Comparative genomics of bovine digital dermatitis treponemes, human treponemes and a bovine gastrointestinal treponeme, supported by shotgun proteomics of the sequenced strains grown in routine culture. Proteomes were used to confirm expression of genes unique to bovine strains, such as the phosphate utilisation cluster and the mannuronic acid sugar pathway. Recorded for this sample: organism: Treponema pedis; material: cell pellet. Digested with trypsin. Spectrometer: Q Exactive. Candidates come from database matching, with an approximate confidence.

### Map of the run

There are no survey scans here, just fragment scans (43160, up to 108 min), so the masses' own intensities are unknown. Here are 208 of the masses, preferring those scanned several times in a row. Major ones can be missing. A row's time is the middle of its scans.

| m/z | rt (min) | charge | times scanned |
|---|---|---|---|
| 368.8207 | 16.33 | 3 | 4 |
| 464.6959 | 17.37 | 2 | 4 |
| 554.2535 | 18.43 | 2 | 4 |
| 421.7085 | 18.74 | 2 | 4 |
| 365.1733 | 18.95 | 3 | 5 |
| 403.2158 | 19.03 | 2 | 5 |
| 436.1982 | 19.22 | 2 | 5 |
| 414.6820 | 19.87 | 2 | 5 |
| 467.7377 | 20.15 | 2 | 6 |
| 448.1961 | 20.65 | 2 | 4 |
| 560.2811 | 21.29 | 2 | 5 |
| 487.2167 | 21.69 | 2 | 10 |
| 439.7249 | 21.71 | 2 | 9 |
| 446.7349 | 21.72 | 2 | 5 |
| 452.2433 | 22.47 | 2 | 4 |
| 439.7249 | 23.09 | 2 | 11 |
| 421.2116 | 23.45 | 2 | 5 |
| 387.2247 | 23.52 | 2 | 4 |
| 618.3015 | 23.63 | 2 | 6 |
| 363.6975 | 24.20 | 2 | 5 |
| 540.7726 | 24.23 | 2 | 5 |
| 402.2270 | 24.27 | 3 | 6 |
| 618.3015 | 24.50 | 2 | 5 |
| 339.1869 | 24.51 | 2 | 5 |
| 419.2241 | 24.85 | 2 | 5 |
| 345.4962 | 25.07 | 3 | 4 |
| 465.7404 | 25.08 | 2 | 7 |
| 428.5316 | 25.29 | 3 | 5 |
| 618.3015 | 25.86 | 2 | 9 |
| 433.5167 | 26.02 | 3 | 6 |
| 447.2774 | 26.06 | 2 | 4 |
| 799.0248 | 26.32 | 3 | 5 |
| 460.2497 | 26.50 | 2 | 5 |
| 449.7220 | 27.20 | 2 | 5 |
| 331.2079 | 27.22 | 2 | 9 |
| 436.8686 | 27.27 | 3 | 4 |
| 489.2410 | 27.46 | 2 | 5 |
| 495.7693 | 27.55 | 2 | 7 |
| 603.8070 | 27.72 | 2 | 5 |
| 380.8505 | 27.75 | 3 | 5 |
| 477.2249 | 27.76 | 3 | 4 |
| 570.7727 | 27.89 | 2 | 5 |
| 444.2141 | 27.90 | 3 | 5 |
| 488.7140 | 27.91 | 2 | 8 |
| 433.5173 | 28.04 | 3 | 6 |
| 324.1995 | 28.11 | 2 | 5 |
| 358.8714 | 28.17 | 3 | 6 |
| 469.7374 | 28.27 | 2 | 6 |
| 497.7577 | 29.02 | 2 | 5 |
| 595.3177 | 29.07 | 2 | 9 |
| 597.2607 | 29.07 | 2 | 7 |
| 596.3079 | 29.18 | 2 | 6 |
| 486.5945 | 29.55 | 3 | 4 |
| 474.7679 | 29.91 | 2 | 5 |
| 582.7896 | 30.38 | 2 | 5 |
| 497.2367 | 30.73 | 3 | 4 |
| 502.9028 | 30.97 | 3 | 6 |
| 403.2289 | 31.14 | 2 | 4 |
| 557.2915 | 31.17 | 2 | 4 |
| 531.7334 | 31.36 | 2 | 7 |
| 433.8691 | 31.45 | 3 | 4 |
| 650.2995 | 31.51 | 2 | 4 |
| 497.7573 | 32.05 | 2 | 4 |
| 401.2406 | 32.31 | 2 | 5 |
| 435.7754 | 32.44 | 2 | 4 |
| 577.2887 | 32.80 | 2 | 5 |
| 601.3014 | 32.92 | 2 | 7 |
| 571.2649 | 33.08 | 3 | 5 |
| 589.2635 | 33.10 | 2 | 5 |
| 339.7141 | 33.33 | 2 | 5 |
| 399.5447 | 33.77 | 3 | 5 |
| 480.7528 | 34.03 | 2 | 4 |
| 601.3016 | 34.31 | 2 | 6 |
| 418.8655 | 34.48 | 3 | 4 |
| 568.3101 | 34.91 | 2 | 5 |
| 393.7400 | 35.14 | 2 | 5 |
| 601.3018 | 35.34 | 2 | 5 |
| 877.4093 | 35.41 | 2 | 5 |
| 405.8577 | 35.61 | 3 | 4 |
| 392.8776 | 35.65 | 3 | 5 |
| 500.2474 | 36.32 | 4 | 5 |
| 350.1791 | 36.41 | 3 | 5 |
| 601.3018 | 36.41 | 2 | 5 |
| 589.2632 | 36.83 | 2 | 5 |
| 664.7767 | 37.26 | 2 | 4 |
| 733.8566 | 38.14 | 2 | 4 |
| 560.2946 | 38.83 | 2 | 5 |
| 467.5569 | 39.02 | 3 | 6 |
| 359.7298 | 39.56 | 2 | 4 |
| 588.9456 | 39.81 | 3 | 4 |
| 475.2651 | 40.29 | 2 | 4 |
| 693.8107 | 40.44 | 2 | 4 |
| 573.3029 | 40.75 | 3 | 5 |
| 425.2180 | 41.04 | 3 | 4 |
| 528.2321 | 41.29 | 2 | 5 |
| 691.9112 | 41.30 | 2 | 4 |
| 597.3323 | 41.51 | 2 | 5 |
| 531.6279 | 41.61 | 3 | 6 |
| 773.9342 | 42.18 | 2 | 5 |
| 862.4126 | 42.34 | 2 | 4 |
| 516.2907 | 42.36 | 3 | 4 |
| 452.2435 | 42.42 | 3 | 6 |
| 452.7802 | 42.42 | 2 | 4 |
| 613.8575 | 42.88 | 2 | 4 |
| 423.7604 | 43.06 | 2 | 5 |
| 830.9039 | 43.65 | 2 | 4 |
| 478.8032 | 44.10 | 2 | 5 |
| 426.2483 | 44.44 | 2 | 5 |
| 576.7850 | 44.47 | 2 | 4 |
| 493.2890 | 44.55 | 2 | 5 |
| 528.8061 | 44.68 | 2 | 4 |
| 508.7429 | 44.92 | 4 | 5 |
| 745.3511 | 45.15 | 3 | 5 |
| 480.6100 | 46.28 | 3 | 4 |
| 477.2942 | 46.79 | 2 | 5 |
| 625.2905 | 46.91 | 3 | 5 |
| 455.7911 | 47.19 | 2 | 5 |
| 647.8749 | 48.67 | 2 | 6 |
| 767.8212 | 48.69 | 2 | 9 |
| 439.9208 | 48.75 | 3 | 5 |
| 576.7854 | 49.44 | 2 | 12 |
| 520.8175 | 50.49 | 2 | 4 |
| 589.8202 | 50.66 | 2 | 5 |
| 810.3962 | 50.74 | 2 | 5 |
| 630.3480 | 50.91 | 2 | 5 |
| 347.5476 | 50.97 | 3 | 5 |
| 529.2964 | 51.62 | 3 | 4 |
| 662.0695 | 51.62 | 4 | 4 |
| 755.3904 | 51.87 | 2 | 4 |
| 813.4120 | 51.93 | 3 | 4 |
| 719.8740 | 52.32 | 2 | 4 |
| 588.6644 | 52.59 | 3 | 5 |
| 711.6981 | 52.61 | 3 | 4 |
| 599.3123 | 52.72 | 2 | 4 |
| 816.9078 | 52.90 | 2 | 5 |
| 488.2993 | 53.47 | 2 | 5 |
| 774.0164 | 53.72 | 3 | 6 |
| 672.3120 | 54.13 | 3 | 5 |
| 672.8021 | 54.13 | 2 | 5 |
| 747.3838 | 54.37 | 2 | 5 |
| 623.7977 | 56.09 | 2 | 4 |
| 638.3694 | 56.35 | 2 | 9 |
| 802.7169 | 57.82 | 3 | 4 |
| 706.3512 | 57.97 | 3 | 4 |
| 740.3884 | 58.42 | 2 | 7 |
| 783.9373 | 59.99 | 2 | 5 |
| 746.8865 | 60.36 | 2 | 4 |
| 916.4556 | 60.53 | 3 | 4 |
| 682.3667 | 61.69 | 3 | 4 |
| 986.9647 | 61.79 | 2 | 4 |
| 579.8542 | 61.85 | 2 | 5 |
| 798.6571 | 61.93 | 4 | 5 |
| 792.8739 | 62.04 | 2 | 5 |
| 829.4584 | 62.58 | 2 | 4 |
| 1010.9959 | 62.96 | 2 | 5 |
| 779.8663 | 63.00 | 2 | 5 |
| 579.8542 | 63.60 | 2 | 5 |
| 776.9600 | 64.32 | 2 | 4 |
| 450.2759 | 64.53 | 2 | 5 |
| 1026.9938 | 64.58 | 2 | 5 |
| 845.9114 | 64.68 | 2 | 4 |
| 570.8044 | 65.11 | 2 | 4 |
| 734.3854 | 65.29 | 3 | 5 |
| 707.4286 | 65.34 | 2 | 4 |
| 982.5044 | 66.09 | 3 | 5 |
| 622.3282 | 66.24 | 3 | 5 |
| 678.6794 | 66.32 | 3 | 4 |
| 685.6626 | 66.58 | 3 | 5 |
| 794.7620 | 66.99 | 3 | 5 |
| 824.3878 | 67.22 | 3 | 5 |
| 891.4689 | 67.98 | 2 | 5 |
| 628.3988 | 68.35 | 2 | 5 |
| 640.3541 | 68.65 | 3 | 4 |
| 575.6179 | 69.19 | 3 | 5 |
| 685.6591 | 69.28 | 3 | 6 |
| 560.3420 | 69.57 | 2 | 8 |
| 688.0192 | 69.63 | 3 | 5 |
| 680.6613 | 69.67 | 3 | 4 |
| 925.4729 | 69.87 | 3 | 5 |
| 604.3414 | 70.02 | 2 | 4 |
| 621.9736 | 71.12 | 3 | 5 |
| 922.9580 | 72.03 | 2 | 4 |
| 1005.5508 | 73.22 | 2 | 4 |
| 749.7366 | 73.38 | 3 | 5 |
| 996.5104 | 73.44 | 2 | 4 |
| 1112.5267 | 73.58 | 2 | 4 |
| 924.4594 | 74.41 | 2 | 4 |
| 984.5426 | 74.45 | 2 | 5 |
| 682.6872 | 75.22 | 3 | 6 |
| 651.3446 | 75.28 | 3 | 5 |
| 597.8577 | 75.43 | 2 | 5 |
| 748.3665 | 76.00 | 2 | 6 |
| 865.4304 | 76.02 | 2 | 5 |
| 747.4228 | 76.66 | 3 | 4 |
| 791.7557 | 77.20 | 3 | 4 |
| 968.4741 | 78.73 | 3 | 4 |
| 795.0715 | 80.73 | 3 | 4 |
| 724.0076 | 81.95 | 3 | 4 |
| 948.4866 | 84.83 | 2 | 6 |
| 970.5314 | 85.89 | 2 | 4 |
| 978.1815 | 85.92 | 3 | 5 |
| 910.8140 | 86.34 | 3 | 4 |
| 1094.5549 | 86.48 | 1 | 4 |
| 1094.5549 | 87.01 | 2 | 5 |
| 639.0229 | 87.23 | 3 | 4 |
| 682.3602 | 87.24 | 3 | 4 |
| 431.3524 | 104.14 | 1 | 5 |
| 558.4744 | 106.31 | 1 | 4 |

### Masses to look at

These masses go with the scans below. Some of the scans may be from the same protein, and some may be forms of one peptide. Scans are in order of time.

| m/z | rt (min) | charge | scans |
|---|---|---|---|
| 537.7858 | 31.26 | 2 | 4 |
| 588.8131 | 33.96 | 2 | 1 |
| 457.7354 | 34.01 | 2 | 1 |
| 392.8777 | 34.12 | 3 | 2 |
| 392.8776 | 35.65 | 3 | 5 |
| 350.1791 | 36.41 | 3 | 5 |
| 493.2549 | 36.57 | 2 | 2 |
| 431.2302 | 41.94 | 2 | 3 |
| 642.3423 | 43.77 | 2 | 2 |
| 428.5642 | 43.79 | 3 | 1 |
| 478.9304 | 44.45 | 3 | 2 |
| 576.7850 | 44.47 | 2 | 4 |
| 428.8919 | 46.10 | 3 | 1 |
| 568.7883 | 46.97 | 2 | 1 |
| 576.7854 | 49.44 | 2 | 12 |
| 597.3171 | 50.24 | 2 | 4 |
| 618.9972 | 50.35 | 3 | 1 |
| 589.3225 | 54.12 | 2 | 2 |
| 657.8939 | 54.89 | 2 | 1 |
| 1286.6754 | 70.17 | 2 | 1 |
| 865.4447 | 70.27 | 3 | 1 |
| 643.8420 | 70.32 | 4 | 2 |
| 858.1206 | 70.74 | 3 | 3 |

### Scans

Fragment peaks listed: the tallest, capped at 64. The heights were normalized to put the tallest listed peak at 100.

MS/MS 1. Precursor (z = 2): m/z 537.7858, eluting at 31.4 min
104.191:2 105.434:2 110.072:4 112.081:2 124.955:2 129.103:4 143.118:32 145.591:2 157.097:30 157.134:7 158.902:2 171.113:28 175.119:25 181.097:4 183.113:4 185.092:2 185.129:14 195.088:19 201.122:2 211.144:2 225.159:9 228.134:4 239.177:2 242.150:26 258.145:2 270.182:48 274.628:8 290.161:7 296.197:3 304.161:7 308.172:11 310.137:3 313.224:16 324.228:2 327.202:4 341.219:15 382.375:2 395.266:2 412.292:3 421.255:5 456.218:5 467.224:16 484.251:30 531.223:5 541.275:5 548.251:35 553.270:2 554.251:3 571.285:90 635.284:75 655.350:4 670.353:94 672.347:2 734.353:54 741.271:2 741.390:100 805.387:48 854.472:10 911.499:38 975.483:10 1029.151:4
Peak annotations: y1 +R (175.119); y2 +E (304.161); y7 (805.387); b2 +VG (157.097); b3 +L (270.182); a2 (129.103)
Rank 1: VGLSVSPMER
Probability correct: 0.98

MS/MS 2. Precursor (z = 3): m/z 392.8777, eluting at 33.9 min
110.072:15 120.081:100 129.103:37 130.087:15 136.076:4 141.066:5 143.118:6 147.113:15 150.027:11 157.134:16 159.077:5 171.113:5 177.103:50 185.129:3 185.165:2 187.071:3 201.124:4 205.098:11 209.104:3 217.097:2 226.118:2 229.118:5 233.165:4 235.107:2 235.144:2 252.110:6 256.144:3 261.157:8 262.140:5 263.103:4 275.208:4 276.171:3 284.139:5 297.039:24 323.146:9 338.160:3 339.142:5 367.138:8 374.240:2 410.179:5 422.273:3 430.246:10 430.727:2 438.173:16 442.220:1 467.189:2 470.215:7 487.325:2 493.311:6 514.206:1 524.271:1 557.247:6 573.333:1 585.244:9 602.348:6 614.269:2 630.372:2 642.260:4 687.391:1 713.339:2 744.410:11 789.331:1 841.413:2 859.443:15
Peak annotations: y1 +K (147.113); y2 +K (275.208); y3 +F (422.273); y4 +A (493.311); y5 +H (630.372); y6 +G (687.391); y7 +G (744.410); y8 +D (859.443); b2 +LG (171.113); y1-H2O (129.103); y1-NH3 (130.087); a2 (143.118); int GGH (252.110); int GGHA (323.146); int DGGH (367.138); imm(H) (110.072); imm(F) (120.081)
Rank 1: LGFDGGHAFKK
Probability correct: 0.99

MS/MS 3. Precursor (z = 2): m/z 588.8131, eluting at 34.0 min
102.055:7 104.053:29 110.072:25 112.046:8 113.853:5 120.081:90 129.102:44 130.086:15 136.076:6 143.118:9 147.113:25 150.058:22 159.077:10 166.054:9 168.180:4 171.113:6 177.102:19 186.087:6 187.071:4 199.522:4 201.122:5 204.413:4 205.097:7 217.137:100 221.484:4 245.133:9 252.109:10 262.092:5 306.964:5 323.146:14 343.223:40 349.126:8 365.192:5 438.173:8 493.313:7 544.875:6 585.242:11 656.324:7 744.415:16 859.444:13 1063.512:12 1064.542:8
The same neutral mass as scan 2, at another charge and at about the same time. Recurring here: scan 2's b2, y1, y4, y7 and y8.
Peak annotations: y1 +K (147.113); y4 +AFK (493.313); y7 +GGH (744.415); y8 +D (859.444); b2 +LG (171.113); y1-H2O (129.102); y1-NH3 (130.086); a2 (143.118); int GGH (252.109); int GGHA (323.146); imm(H) (110.072); imm(F) (120.081)
Rank 1: LGFDGGHAFKK
Probability correct: 0.99

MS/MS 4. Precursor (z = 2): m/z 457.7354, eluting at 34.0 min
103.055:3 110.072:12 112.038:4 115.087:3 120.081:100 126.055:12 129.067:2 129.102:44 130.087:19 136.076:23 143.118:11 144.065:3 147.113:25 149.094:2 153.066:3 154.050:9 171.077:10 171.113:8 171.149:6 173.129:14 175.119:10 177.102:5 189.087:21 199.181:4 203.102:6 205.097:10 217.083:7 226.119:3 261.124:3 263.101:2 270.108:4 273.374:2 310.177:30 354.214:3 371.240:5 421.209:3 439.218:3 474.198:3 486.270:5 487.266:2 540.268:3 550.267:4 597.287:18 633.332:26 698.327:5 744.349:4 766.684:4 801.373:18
Peak annotations: y1 +K (147.113); y2 +Y (310.177); y3 +E (439.218); y4 +T (540.268); y5 +G (597.287); y6 +F (744.349); y7 +G (801.373); b2 +LG (171.113); y1-H2O (129.102); y1-NH3 (130.087); y3-H2O (421.209); a2 (143.118); int GF-CO (177.102); int GF (205.097); imm(F) (120.081); imm(Y) (136.076)
Rank 1: LGFGTEYK
Probability correct: 0.99

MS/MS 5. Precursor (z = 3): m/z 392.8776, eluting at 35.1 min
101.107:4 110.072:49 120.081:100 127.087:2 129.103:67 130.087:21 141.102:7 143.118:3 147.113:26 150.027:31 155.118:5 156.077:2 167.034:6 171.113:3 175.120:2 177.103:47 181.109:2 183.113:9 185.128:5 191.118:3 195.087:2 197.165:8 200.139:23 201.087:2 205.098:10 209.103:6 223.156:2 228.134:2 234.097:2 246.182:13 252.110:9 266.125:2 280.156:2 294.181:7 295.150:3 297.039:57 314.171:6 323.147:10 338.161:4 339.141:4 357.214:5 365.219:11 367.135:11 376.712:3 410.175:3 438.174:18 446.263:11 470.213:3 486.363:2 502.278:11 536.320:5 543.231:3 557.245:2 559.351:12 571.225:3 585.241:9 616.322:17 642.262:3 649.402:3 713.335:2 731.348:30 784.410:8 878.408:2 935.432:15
Peak annotations: y1 +K (147.113); y2 +F (294.181); y3 +A (365.219); y3++ (183.113); y4 +H (502.278); y5++ +G (280.156); y6 +G (616.322); y7 +D (731.348); y8 +F (878.408); y9 +G (935.432); y1-H2O (129.103); y1-NH3 (130.087); y7-H2O (713.335); b3-H2O++ (141.102); a1 (101.107); int LG-CO (143.118); int LG (171.113); int GF-CO (177.103); int HA-CO (181.109); int GH (195.087); int GF (205.098); int HA (209.103); int GGH (252.110); int GHA (266.125); int GGHA (323.147); int DGGH (367.135); imm(H) (110.072); imm(F) (120.081)
Rank 1: KLGFDGGHAFK
Probability correct: 0.99

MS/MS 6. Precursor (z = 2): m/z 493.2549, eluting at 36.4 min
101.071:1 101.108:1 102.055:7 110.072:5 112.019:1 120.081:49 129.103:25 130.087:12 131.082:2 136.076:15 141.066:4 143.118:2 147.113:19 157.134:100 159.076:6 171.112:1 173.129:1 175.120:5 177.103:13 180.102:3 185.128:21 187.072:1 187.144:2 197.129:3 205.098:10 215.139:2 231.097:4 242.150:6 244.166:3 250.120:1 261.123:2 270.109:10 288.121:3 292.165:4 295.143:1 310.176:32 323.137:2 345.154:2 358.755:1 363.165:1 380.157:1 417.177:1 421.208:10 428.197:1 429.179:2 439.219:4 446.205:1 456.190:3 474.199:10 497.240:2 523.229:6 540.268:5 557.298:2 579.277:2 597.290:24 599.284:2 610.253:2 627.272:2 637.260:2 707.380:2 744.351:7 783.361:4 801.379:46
Compared with scan 4, the neutral mass is about 71.04 Da heavier. Recurring here: that scan's y1, y2, y3, y4, y5, y6 and y7. Moved by the same mass: that scan's b2 to 242.150 (b3 here).
Peak annotations: y1 +K (147.113); y2 +Y (310.176); y3 +E (439.219); y4 +T (540.268); y5 +G (597.290); y6 +F (744.351); y7 +G (801.379); b2 +AL (185.128); b3 +G (242.150); y1-H2O (129.103); y1-NH3 (130.087); y2-H2O (292.165); y3-H2O (421.208); y5-H2O (579.277); y7-H2O (783.361); a2 (157.134); int GT-CO (131.082); int GT-H2O (141.066); int LG-CO (143.118); int GT (159.076); int LG (171.112); int GF-CO (177.103); int GF (205.098); int TE (231.097); int GTE-H2O (270.109); int GTE (288.121); int GFGT (363.165); imm(K) (101.108); imm(E) (102.055); imm(F) (120.081); imm(Y) (136.076)
Rank 1: ALGFGTEYK
Probability correct: 0.99

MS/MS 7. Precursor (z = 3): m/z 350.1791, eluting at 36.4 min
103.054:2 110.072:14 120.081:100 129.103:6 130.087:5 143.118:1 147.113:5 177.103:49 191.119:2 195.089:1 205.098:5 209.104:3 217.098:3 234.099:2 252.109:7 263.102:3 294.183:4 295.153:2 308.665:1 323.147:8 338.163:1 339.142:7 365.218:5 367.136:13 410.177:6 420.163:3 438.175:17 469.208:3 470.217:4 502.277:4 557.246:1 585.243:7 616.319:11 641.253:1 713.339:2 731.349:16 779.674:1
Against scan 5, the neutral mass is about 128.10 Da lighter. Shared peaks include scan 5's y1, y2, y3, y4, y6 and y7.
Peak annotations: y1 +K (147.113); y2 +F (294.183); y3 +A (365.218); y4 +H (502.277); y6 +GG (616.319); y6++ (308.665); y7 +D (731.349); y1-H2O (129.103); y1-NH3 (130.087); y7-H2O (713.339); a2 (143.118); int GF-CO (177.103); int GH (195.089); int GF (205.098); int HA (209.104); int GGH (252.109); int FD (263.102); int GGHA (323.147); int DGGH (367.136); imm(H) (110.072); imm(F) (120.081)
Rank 1: LGFDGGHAFK
Probability correct: 0.99

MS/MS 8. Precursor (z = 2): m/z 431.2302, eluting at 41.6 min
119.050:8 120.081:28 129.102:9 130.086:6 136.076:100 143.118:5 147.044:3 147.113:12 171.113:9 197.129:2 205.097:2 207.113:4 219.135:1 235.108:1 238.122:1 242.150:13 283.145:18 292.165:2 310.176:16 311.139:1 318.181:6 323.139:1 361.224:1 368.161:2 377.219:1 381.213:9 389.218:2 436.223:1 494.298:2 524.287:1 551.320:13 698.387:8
Peak annotations: y1 +K (147.113); y2 +Y (310.176); y3 +A (381.213); y4 +L (494.298); y5 +G (551.320); y6 +F (698.387); b2 +YF (311.139); b3 +G (368.161); y1-H2O (129.102); y1-NH3 (130.086); y2-H2O (292.165); a2 (283.145); int GL-CO (143.118); int GL (171.113); int FG (205.097); int AY-CO (207.113); int AY (235.108); int GLA (242.150); int FGL (318.181); int FGLA (389.218); imm(F) (120.081); imm(Y) (136.076)
Rank 1: YFGLAYK
Probability correct: 0.99

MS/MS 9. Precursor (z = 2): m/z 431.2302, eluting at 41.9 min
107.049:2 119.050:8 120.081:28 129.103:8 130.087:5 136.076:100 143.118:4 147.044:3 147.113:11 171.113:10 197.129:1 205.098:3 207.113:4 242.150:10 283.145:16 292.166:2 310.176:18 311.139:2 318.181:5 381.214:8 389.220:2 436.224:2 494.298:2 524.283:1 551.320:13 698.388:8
The same precursor as scan 8 and at about the same time. Shared peaks include scan 8's b2, y1, y2, y3, y4, y5 and y6.
Peak annotations: y1 +K (147.113); y2 +Y (310.176); y3 +A (381.214); y4 +L (494.298); y5 +G (551.320); y6 +F (698.388); b2 +YF (311.139); y1-H2O (129.103); y1-NH3 (130.087); y2-H2O (292.166); a2 (283.145); int GL-CO (143.118); int GL (171.113); int FG (205.098); int GLA (242.150); int FGL (318.181); int FGLA (389.220); imm(F) (120.081); imm(Y) (136.076)
Rank 1: YFGLAYK
Probability correct: 0.99

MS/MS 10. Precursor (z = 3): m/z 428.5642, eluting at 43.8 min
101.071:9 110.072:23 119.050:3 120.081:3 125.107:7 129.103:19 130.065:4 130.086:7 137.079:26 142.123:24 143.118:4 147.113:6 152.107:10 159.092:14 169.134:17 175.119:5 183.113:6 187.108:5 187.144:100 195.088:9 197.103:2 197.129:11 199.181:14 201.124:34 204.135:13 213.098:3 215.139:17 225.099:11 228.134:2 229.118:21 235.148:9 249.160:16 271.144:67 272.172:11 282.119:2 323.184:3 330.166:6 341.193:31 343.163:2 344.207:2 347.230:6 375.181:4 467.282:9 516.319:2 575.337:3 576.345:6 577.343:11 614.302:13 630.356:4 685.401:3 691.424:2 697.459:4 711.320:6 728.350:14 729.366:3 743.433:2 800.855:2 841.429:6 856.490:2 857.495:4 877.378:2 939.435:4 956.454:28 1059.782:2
Peak annotations: y1 +K (147.113); y2 +G (204.135); y3 +H (341.193); y5 +WS (614.302); y6 +N (728.350); y7 +L (841.429); y8 +D (956.454); b2 +LT (215.139); y1-H2O (129.103); y1-NH3 (130.086); y2-NH3 (187.108); y3-H2O (323.184); y6-NH3 (711.320); y8-NH3 (939.435); b2-H2O (197.129); a2 (187.144); int HG (195.088); int SH-CO (197.103); int ID-CO (201.124); int SH (225.099); int LN (228.134); int ID (229.118); int SHG (282.119); int TID (330.166); int DLN (343.163); imm(H) (110.072); imm(W) (159.092)
Rank 1: LTIDLNWSHGK
Probability correct: 0.99

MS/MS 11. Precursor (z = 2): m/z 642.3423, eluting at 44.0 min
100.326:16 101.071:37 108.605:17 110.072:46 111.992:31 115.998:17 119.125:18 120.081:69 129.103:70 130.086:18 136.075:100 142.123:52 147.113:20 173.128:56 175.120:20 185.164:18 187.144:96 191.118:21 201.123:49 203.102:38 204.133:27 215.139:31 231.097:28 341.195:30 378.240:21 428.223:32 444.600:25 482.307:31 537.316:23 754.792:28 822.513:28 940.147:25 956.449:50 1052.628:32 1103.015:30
Same neutral mass as scan 10, at another charge and at about the same time. Shared peaks include that scan's b2, y1, y2, y3 and y8.
Peak annotations: y1 +K (147.113); y2 +G (204.133); y3 +H (341.195); y4 +S (428.223); y8 (956.449); b2 +LT (215.139); y1-H2O (129.103); y1-NH3 (130.086); a2 (187.144); imm(H) (110.072)
Rank 1: LTIDLNWSHGK
Probability correct: 0.99

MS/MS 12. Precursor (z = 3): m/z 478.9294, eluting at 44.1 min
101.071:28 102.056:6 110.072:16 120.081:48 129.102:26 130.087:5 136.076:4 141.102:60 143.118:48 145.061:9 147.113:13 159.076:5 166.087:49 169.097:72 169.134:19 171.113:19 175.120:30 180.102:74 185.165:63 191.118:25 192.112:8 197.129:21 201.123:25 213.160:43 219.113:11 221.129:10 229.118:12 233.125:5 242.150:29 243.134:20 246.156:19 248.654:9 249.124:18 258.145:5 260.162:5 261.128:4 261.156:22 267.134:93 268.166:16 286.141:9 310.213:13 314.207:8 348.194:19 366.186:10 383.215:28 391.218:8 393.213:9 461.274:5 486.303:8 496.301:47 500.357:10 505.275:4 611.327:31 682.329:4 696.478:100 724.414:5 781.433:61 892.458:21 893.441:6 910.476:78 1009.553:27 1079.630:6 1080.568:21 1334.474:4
Peak annotations: y1 +R (175.120); y2 +A (246.156); y3 +H (383.215); y3++ (192.112); y4 +L (496.301); y4++ (248.654); y5 +D (611.327); y6 +L (724.414); y7 +G (781.433); y7++ (391.218); y8 +E (910.476); y9 +V (1009.553); y9++ (505.275); b2 +SG (145.061); b3 +L (258.145); y3-NH3 (366.186); y8-H2O (892.458); y8-NH3 (893.441); int GLP (268.166); int VEG (286.141); imm(E) (102.056); imm(H) (110.072)
Rank 1: SGLPAVEGLDLHAR
Probability correct: 0.99

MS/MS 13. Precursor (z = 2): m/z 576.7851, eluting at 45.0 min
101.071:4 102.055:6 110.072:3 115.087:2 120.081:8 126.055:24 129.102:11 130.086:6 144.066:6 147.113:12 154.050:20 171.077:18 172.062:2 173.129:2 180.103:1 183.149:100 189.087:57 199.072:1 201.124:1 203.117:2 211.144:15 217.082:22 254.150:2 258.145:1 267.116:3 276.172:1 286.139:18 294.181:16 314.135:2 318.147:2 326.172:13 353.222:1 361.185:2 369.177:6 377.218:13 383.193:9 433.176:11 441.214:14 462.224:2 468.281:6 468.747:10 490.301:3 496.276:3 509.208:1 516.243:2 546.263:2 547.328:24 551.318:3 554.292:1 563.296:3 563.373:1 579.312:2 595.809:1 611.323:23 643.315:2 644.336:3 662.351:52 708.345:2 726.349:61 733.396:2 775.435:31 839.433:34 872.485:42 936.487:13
Peak annotations: y1 +K (147.113); y2 +F (294.181); y3 +M[Oxidation] (441.214); y5 +GL (611.323); y6 +D (726.349); y7 +I (839.433); y8 +P (936.487); y8++ (468.747); b2 +SE (217.082); b3 +P (314.135); y1-H2O (129.102); y1-NH3 (130.086); y2-H2O (276.172); y3-CH4SO (377.218); y4-CH4SO (490.301); y5-CH4SO (547.328); y6-CH4SO (662.351); y6-H2O (708.345); y7-CH4SO (775.435); y8-CH4SO (872.485); b2-H2O (199.072); a2 (189.087); a3 (286.139); int GLM[Oxidation] (318.147); int PID (326.172); int PIDG (383.193); int DGLM[Oxidation] (433.176); int PIDGL (496.276); int PIDGLM[Oxidation] (643.315); imm(E) (102.055); imm(F) (120.081)
Rank 1: SEPIDGLM[Oxidation]FK
Probability correct: 0.99

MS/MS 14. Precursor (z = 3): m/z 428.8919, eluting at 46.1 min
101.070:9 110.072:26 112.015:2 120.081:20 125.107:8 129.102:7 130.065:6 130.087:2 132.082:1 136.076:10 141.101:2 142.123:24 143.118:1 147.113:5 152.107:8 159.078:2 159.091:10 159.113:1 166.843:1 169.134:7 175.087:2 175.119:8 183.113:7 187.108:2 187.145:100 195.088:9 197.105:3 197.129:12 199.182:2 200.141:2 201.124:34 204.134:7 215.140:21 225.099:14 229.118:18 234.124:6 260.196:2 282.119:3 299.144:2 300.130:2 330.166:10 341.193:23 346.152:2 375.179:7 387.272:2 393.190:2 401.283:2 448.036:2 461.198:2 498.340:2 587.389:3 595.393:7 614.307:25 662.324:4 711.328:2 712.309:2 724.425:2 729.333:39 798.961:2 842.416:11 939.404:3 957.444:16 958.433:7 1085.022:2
Against scan 10, this peptide measures about 0.98 Da heavier. Shared peaks include scan 10's b2, y1, y2, y3 and y5. Moved by the same mass: scan 10's y6 to 729.333, y7 to 842.416, y8 to 957.444.
Peak annotations: y1 +K (147.113); y2 +G (204.134); y3 +H (341.193); y5 +WS (614.307); y6 +N[Deamidated] (729.333); y7 +L (842.416); y8 +D (957.444); b2 +LT (215.140); y1-H2O (129.102); y1-NH3 (130.087); y2-NH3 (187.108); y5-NH3++ (299.144); y6-H2O (711.328); y6-NH3 (712.309); b2-H2O (197.129); a2 (187.145); int HG (195.088); int SH-CO (197.105); int ID-CO (201.124); int SH (225.099); int ID (229.118); int SHG (282.119); int TID (330.166); imm(H) (110.072); imm(W) (159.091)
Rank 1: LTIDLN[Deamidated]WSHGK
Probability correct: 0.99

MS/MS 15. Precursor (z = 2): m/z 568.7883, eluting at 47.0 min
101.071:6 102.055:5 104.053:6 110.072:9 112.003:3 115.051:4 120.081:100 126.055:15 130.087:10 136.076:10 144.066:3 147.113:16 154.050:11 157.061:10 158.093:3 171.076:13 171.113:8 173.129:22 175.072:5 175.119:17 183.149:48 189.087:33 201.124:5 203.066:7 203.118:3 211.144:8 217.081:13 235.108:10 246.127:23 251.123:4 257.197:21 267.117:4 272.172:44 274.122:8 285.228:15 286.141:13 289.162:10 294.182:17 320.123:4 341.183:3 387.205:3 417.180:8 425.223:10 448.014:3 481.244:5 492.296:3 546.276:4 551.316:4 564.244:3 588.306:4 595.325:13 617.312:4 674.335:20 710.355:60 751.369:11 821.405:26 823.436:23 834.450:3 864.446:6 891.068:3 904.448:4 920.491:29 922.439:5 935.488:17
Against scan 13, this peptide measures about 15.99 Da lighter. The peaks in common include that scan's b2, y1 and y2. Shifted by that mass: scan 13's y3 to 425.223, y5 to 595.325, y6 to 710.355, y7 to 823.436, y8 to 920.491.
Peak annotations: y1 +K (147.113); y2 +F (294.182); y3 +M (425.223); y5 +GL (595.325); y6 +D (710.355); y7 +I (823.436); y8 +P (920.491); b2 +SE (217.081); y1-NH3 (130.087); a2 (189.087); a3 (286.141); int GL (171.113); int PI-CO (183.149); int PI (211.144); int DGLM (417.180); imm(E) (102.055); imm(M) (104.053); imm(F) (120.081)
Rank 1: SEPIDGLMFK
Probability correct: 0.99

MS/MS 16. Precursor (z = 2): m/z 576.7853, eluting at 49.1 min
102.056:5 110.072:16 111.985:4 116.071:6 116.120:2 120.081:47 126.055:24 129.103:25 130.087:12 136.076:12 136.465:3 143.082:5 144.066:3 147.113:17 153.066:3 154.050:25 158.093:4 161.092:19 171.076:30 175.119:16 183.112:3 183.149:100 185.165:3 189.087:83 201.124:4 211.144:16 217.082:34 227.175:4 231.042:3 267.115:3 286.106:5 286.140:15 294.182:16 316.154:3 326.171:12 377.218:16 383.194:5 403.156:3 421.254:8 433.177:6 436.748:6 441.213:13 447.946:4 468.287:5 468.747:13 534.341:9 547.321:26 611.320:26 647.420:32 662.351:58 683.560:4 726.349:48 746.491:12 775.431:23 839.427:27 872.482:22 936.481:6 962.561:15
The same precursor as scan 13, but 4 min later. The peaks in common include scan 13's y1, y2, y3, y5, y6, y7, y8 and y8++.
Peak annotations: y1 +K (147.113); y2 +F (294.182); y3 +M[Oxidation] (441.213); y5 +GL (611.320); y6 +D (726.349); y7 +I (839.427); y8 +P (936.481); y8++ (468.747); b2 +SE (217.082); y1-H2O (129.103); y1-NH3 (130.087); y3-CH4SO (377.218); y5-CH4SO (547.321); y6-CH4SO (662.351); y7-CH4SO (775.431); y8-CH4SO (872.482); y8-CH4SO++ (436.748); a2 (189.087); a3 (286.140); int PID (326.171); int PIDG (383.194); int DGLM[Oxidation] (433.177); imm(E) (102.056); imm(F) (120.081)
Rank 1: SEPIDGLM[Oxidation]FK
Probability correct: 0.99
Another precursor seems to contribute: TSSEVLIFVR (2+, m/z 575.83): y1 (175.119); y3 (421.254); y4 (534.341); y5 (647.420); y6 (746.491); y8 (962.561)

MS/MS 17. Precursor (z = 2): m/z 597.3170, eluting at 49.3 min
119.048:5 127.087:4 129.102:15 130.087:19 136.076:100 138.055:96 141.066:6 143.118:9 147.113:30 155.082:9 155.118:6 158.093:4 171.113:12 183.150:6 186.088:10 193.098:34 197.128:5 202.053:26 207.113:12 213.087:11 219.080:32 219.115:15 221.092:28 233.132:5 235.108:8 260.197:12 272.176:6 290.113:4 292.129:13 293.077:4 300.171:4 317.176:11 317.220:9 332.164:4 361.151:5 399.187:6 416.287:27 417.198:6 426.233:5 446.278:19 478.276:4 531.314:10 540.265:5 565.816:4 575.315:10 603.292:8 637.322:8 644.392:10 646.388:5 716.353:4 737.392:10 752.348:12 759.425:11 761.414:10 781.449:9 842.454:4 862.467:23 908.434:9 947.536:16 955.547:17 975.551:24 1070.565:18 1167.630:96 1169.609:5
Peak annotations: y1 +K (147.113); y2 +I (260.197); y3 +W (446.278); y5 +SI (646.388); y6 +D (761.414); y7 +T (862.467); y8 +L (975.551); b2 +AM[Oxidation] (219.080); b3 +L (332.164); y1-H2O (129.102); y1-NH3 (130.087); b2-CH4SO (155.082)
Rank 1: AM[Oxidation]LTDSIWIK
Probability correct: 0.99

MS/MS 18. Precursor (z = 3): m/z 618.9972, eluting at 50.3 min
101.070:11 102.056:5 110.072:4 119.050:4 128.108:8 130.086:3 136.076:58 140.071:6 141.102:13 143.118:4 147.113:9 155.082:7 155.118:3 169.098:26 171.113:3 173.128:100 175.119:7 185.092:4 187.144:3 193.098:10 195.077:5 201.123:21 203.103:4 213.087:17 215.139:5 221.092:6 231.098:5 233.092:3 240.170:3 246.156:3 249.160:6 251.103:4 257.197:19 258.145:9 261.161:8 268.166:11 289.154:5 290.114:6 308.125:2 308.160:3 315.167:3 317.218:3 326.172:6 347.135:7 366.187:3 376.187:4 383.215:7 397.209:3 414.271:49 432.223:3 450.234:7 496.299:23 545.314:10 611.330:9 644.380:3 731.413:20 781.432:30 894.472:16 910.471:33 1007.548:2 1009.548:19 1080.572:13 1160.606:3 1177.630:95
Against scan 12, the neutral mass is about 420.20 Da heavier. Recurring here: that scan's y1, y2, y3, y4, y5, y7, y8 and y9.
Peak annotations: y1 +R (175.119); y2 +A (246.156); y3 +H (383.215); y4 +L (496.299); y5 +D (611.330); y7 +GL (781.432); y8 +E (910.471); y9 +V (1009.548); y10 +A (1080.572); y11 +P (1177.630); b2 +TV (201.123); b3 +G (258.145); y3-NH3 (366.187); y11-NH3 (1160.606); a2 (173.128); int PA-CO (141.102); int GL-CO (143.118); int PA (169.098); int GL (171.113); int GY-CO (193.098); int GY (221.092); int YS-H2O (233.092); int YS (251.103); int GLP (268.166); int GYS-H2O (290.114); int GYS (308.125); int PAVE (397.209); imm(E) (102.056); imm(H) (110.072); imm(Y) (136.076)
Rank 1: TVGYSGLPAVEGLDLHAR
Probability correct: 0.99

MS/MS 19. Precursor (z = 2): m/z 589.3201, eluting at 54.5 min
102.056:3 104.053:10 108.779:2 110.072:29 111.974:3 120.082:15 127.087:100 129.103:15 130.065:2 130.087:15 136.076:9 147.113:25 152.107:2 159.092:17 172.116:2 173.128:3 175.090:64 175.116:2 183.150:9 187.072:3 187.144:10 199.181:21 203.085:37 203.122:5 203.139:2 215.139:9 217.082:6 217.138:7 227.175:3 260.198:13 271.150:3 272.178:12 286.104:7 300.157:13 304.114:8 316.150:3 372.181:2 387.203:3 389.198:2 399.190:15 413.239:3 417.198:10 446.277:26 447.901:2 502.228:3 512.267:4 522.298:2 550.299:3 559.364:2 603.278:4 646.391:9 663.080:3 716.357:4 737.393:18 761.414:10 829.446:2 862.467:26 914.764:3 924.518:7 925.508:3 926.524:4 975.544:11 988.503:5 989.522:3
Relative to scan 17, this peptide measures about 15.99 Da lighter. Shared peaks include that scan's y1, y2, y3, y5, y6, y7 and y8. Moved by the same mass: that scan's b2 to 203.085.
Peak annotations: y1 +K (147.113); y2 +I (260.198); y3 +W (446.277); y4 +I (559.364); y5 +S (646.391); y6 +D (761.414); y7 +T (862.467); y8 +L (975.544); b2 +AM (203.085); y1-H2O (129.103); y1-NH3 (130.087); a2 (175.090); int TDS-H2O (286.104); int TDS (304.114); int DSI (316.150); int SIW (387.203); int LTDS (417.198); int DSIW (502.228); imm(M) (104.053); imm(W) (159.092)
Rank 1: AMLTDSIWIK
Probability correct: 0.99

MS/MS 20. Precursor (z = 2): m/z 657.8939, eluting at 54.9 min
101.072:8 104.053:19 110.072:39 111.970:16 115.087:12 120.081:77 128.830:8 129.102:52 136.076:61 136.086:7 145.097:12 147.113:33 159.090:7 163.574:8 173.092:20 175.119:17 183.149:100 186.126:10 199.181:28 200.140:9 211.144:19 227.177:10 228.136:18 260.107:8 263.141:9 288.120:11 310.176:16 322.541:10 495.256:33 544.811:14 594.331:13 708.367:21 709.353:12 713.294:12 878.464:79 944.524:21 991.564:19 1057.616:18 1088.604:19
Peak annotations: y1 +K (147.113); y2 +Y (310.176); y5 +GAG (495.256); y6 +V (594.331); y7 +N (708.367); y9 +GL (878.464); y10 +L (991.564); y11 +P (1088.604); y11++ (544.811); b2 +LI (227.177); y1-H2O (129.102); a2 (199.181); int VGA (228.136); imm(Y) (136.076)
Rank 1: LIPLGLNVGAGYK
Probability correct: 0.99

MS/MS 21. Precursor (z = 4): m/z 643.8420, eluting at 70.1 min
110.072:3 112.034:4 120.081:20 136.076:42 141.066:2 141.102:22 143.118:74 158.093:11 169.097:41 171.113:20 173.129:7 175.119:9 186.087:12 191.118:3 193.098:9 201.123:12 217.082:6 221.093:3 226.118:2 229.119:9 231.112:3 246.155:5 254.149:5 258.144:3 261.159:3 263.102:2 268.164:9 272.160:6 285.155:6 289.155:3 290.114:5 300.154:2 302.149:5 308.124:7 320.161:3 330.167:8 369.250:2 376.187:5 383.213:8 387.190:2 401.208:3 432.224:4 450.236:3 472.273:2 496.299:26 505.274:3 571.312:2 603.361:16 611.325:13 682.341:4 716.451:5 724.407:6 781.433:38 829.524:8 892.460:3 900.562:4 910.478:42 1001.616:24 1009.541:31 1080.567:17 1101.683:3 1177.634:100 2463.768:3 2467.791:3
Relative to scan 18, the neutral mass is about 717.37 Da heavier. The peaks in common include scan 18's y3, y4, y5, y7, y8, y9, y10 and y11.
Peak annotations: y1 +R (175.119); y2 +A (246.155); y3 +H (383.213); y4 +L (496.299); y5 +D (611.325); y6 +L (724.407); y7 +G (781.433); y8 +E (910.478); y9 +V (1009.541); y9++ (505.274); y10 +A (1080.567); y11 +P (1177.634); b2 +GI (171.113); b3 +T (272.160); b4 +D (387.190); b6 +IA (571.312); y1-NH3 (158.093); y8-H2O (892.460); b3-H2O (254.149); a2 (143.118); int PA-CO (141.102); int PA (169.097); int TV-CO (173.129); int GY-CO (193.098); int TV (201.123); int TD (217.082); int GY (221.093); int DI (229.119); int TVG (258.144); int GLP (268.164); int GYS-H2O (290.114); int DIA (300.154); int AFT-H2O (302.149); int GYS (308.124); int AFT (320.161); int ITD (330.167); imm(H) (110.072); imm(F) (120.081); imm(Y) (136.076)
Rank 1: GITDIAFTVGYSGLPAVEGLDLHAR
Probability correct: 0.99

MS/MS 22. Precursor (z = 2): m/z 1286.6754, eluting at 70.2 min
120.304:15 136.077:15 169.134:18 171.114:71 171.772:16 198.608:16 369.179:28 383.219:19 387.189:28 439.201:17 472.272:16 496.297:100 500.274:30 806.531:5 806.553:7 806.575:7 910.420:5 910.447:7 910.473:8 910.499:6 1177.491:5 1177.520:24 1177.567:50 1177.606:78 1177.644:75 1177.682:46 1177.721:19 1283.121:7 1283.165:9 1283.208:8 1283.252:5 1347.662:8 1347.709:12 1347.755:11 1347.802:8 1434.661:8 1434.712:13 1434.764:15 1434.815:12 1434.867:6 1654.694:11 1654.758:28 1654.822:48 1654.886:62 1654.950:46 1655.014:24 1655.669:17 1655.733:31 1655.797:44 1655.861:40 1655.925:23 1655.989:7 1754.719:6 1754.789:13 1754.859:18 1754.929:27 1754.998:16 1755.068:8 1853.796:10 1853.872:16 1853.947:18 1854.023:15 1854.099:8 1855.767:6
Same neutral mass as scan 21, at another charge and at about the same time. Shared peaks include scan 21's b2, b4, y3, y4, y8 and y11.
Peak annotations: y3 +HAR (383.219); y4 +L (496.297); y8 (910.473); y11 +PAV (1177.644); y13 +GL (1347.755); y14 +S (1434.764); y16 +GY (1654.886); b2 +GI (171.114); b4 +TD (387.189); b5 +I (500.274); b4-H2O (369.179); imm(Y) (136.077)
Rank 1: GITDIAFTVGYSGLPAVEGLDLHAR
Probability correct: 0.90

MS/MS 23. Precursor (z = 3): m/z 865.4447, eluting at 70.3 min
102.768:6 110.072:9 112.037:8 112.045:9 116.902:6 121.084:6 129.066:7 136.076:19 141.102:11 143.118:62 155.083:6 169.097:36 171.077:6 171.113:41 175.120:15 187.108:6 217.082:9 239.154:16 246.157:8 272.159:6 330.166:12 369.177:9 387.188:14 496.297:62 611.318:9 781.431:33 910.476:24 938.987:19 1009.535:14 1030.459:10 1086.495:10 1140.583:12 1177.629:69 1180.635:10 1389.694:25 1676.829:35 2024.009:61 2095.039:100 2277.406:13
Peak annotations: nothing assigned
Rank 1: no confident match

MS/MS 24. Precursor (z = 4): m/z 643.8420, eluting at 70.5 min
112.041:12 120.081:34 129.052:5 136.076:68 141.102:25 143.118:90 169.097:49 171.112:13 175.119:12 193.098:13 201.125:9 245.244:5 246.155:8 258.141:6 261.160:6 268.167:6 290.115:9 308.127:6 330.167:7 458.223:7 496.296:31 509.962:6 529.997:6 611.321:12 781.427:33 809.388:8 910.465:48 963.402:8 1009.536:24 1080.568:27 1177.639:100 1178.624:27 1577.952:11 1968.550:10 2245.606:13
The same precursor as scan 21 and at about the same time. Recurring here: scan 21's y2, y4, y5, y7, y8, y9, y10 and y11.
Peak annotations: y1 +R (175.119); y2 +A (246.155); y4 +LH (496.296); y5 +D (611.321); y7 +GL (781.427); y8 +E (910.465); y9 +V (1009.536); y10 +A (1080.568); y11 +P (1177.639); b2 +GI (171.112); a2 (143.118); int PA-CO (141.102); int PA (169.097); int TVG (258.141); int ITD (330.167); imm(F) (120.081); imm(Y) (136.076)
Rank 1: GITDIAFTVGYSGLPAVEGLDLHAR
Probability correct: 0.90

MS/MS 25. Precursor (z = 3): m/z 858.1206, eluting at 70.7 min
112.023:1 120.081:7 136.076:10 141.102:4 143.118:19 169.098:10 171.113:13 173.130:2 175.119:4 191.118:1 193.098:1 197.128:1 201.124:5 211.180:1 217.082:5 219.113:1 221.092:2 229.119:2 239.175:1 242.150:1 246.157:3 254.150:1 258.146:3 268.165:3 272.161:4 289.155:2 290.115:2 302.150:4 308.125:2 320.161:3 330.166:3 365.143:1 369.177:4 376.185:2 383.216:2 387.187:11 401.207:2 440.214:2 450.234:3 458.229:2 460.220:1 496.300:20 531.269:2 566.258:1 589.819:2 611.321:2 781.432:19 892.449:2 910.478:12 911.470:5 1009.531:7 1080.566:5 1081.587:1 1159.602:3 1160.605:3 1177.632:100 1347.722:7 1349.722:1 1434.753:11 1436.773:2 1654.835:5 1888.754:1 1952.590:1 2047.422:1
The same neutral mass as scan 21, in a different charge state. Recurring here: scan 21's y3, y4, y5, y7, y8, y9, y10 and y11.
Peak annotations: y1 +R (175.119); y2 +A (246.157); y3 +H (383.216); y4 +L (496.300); y5 +D (611.321); y7 +GL (781.432); y8 +E (910.478); y9 +V (1009.531); y10 +A (1080.566); y11 +P (1177.632); y13 +GL (1347.722); y14 +S (1434.753); y16 +GY (1654.835); b2 +GI (171.113); b3 +T (272.161); b4 +D (387.187); y11-NH3 (1160.605); b3-H2O (254.150); b4-H2O (369.177); a2 (143.118); int PA-CO (141.102); int PA (169.098); int TV-CO (173.130); int AF-CO (191.118); int GY-CO (193.098); int TV (201.124); int TD (217.082); int AF (219.113); int GY (221.092); int DI (229.119); int TVG (258.146); int GLP (268.165); int GYS-H2O (290.115); int AFT-H2O (302.150); int GYS (308.125); int AFT (320.161); int ITD (330.166); int GYSG (365.143); imm(F) (120.081); imm(Y) (136.076)
Rank 1: GITDIAFTVGYSGLPAVEGLDLHAR
Probability correct: 0.98

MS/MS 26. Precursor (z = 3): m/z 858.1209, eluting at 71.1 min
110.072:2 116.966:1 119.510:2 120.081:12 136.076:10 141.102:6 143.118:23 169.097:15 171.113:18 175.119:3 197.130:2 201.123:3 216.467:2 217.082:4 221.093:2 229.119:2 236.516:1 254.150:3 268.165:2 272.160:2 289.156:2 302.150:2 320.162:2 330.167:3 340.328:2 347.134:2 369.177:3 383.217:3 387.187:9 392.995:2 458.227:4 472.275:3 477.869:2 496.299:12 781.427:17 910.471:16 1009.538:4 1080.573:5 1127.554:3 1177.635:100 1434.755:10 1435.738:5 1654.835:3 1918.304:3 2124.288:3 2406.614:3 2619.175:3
The same precursor as scan 25 and at about the same time. Recurring here: that scan's y4, y7, y8, y9, y10, y11, y14 and y16.
Peak annotations: y1 +R (175.119); y3 +HA (383.217); y4 +L (496.299); y7 +GLD (781.427); y8 +E (910.471); y9 +V (1009.538); y10 +A (1080.573); y11 +P (1177.635); y14 +SGL (1434.755); y16 +GY (1654.835); b2 +GI (171.113); b3 +T (272.160); b4 +D (387.187); b3-H2O (254.150); b4-H2O (369.177); a2 (143.118); int PA-CO (141.102); int PA (169.097); int TV (201.123); int TD (217.082); int GY (221.093); int DI (229.119); int GLP (268.165); int AFT-H2O (302.150); int AFT (320.162); int ITD (330.167); imm(H) (110.072); imm(F) (120.081); imm(Y) (136.076)
Rank 1: GITDIAFTVGYSGLPAVEGLDLHAR
Probability correct: 0.99

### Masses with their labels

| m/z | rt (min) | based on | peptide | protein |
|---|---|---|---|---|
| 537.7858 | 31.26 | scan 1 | VGLSVSPMER | Major outer sheath protein (S5ZXI9) |
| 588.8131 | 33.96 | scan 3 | LGFDGGHAFKK | Major outer sheath protein (S5ZXI9) |
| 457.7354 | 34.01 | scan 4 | LGFGTEYK | Major outer sheath protein (S5ZXI9) |
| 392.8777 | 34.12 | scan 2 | LGFDGGHAFKK | Major outer sheath protein (S5ZXI9) |
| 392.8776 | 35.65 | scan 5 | KLGFDGGHAFK | Major outer sheath protein (S5ZXI9) |
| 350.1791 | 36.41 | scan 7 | LGFDGGHAFK | Major outer sheath protein (S5ZXI9) |
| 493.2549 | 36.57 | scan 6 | ALGFGTEYK | Major outer sheath protein (S5ZXI9) |
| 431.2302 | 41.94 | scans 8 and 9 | YFGLAYK | Major outer sheath protein (S5ZXI9) |
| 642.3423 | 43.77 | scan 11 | LTIDLNWSHGK | Major outer sheath protein (S5ZXI9) |
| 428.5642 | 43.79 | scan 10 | LTIDLNWSHGK | Major outer sheath protein (S5ZXI9) |
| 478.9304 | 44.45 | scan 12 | SGLPAVEGLDLHAR | Major outer sheath protein (S5ZXI9) |
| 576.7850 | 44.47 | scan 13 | SEPIDGLM[Oxidation]FK | Major outer sheath protein (S5ZXI9) |
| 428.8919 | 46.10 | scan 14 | LTIDLN[Deamidated]WSHGK | Major outer sheath protein (S5ZXI9) |
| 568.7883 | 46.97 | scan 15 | SEPIDGLMFK | Major outer sheath protein (S5ZXI9) |
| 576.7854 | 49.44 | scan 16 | SEPIDGLM[Oxidation]FK | Major outer sheath protein (S5ZXI9) |
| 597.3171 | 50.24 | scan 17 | AM[Oxidation]LTDSIWIK | Major outer sheath protein (S5ZXI9) |
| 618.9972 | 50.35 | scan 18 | TVGYSGLPAVEGLDLHAR | Major outer sheath protein (S5ZXI9) |
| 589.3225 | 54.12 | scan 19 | AMLTDSIWIK | Major outer sheath protein (S5ZXI9) |
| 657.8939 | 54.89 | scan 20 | LIPLGLNVGAGYK | Major outer sheath protein (S5ZXI9) |
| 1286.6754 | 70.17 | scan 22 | GITDIAFTVGYSGLPAVEGLDLHAR | Major outer sheath protein (S5ZXI9) |
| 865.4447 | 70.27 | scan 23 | not assigned | - |
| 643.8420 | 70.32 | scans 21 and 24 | GITDIAFTVGYSGLPAVEGLDLHAR | Major outer sheath protein (S5ZXI9) |
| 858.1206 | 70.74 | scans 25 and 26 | GITDIAFTVGYSGLPAVEGLDLHAR | Major outer sheath protein (S5ZXI9) |

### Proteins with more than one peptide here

- Scans 1, 2, 3, 4, 5, 6, 7, 8, 9, 10, 11, 12, 13, 14, 15, 16, 17, 18, 19, 20, 21, 22, 24, 25 and 26: 14 peptides of Major outer sheath protein (TPE_2758, S5ZXI9, Treponema pedis). These scans cover residues 298-318, 330-338, 393-417, 437-459 and 485-512 of its 553 residues.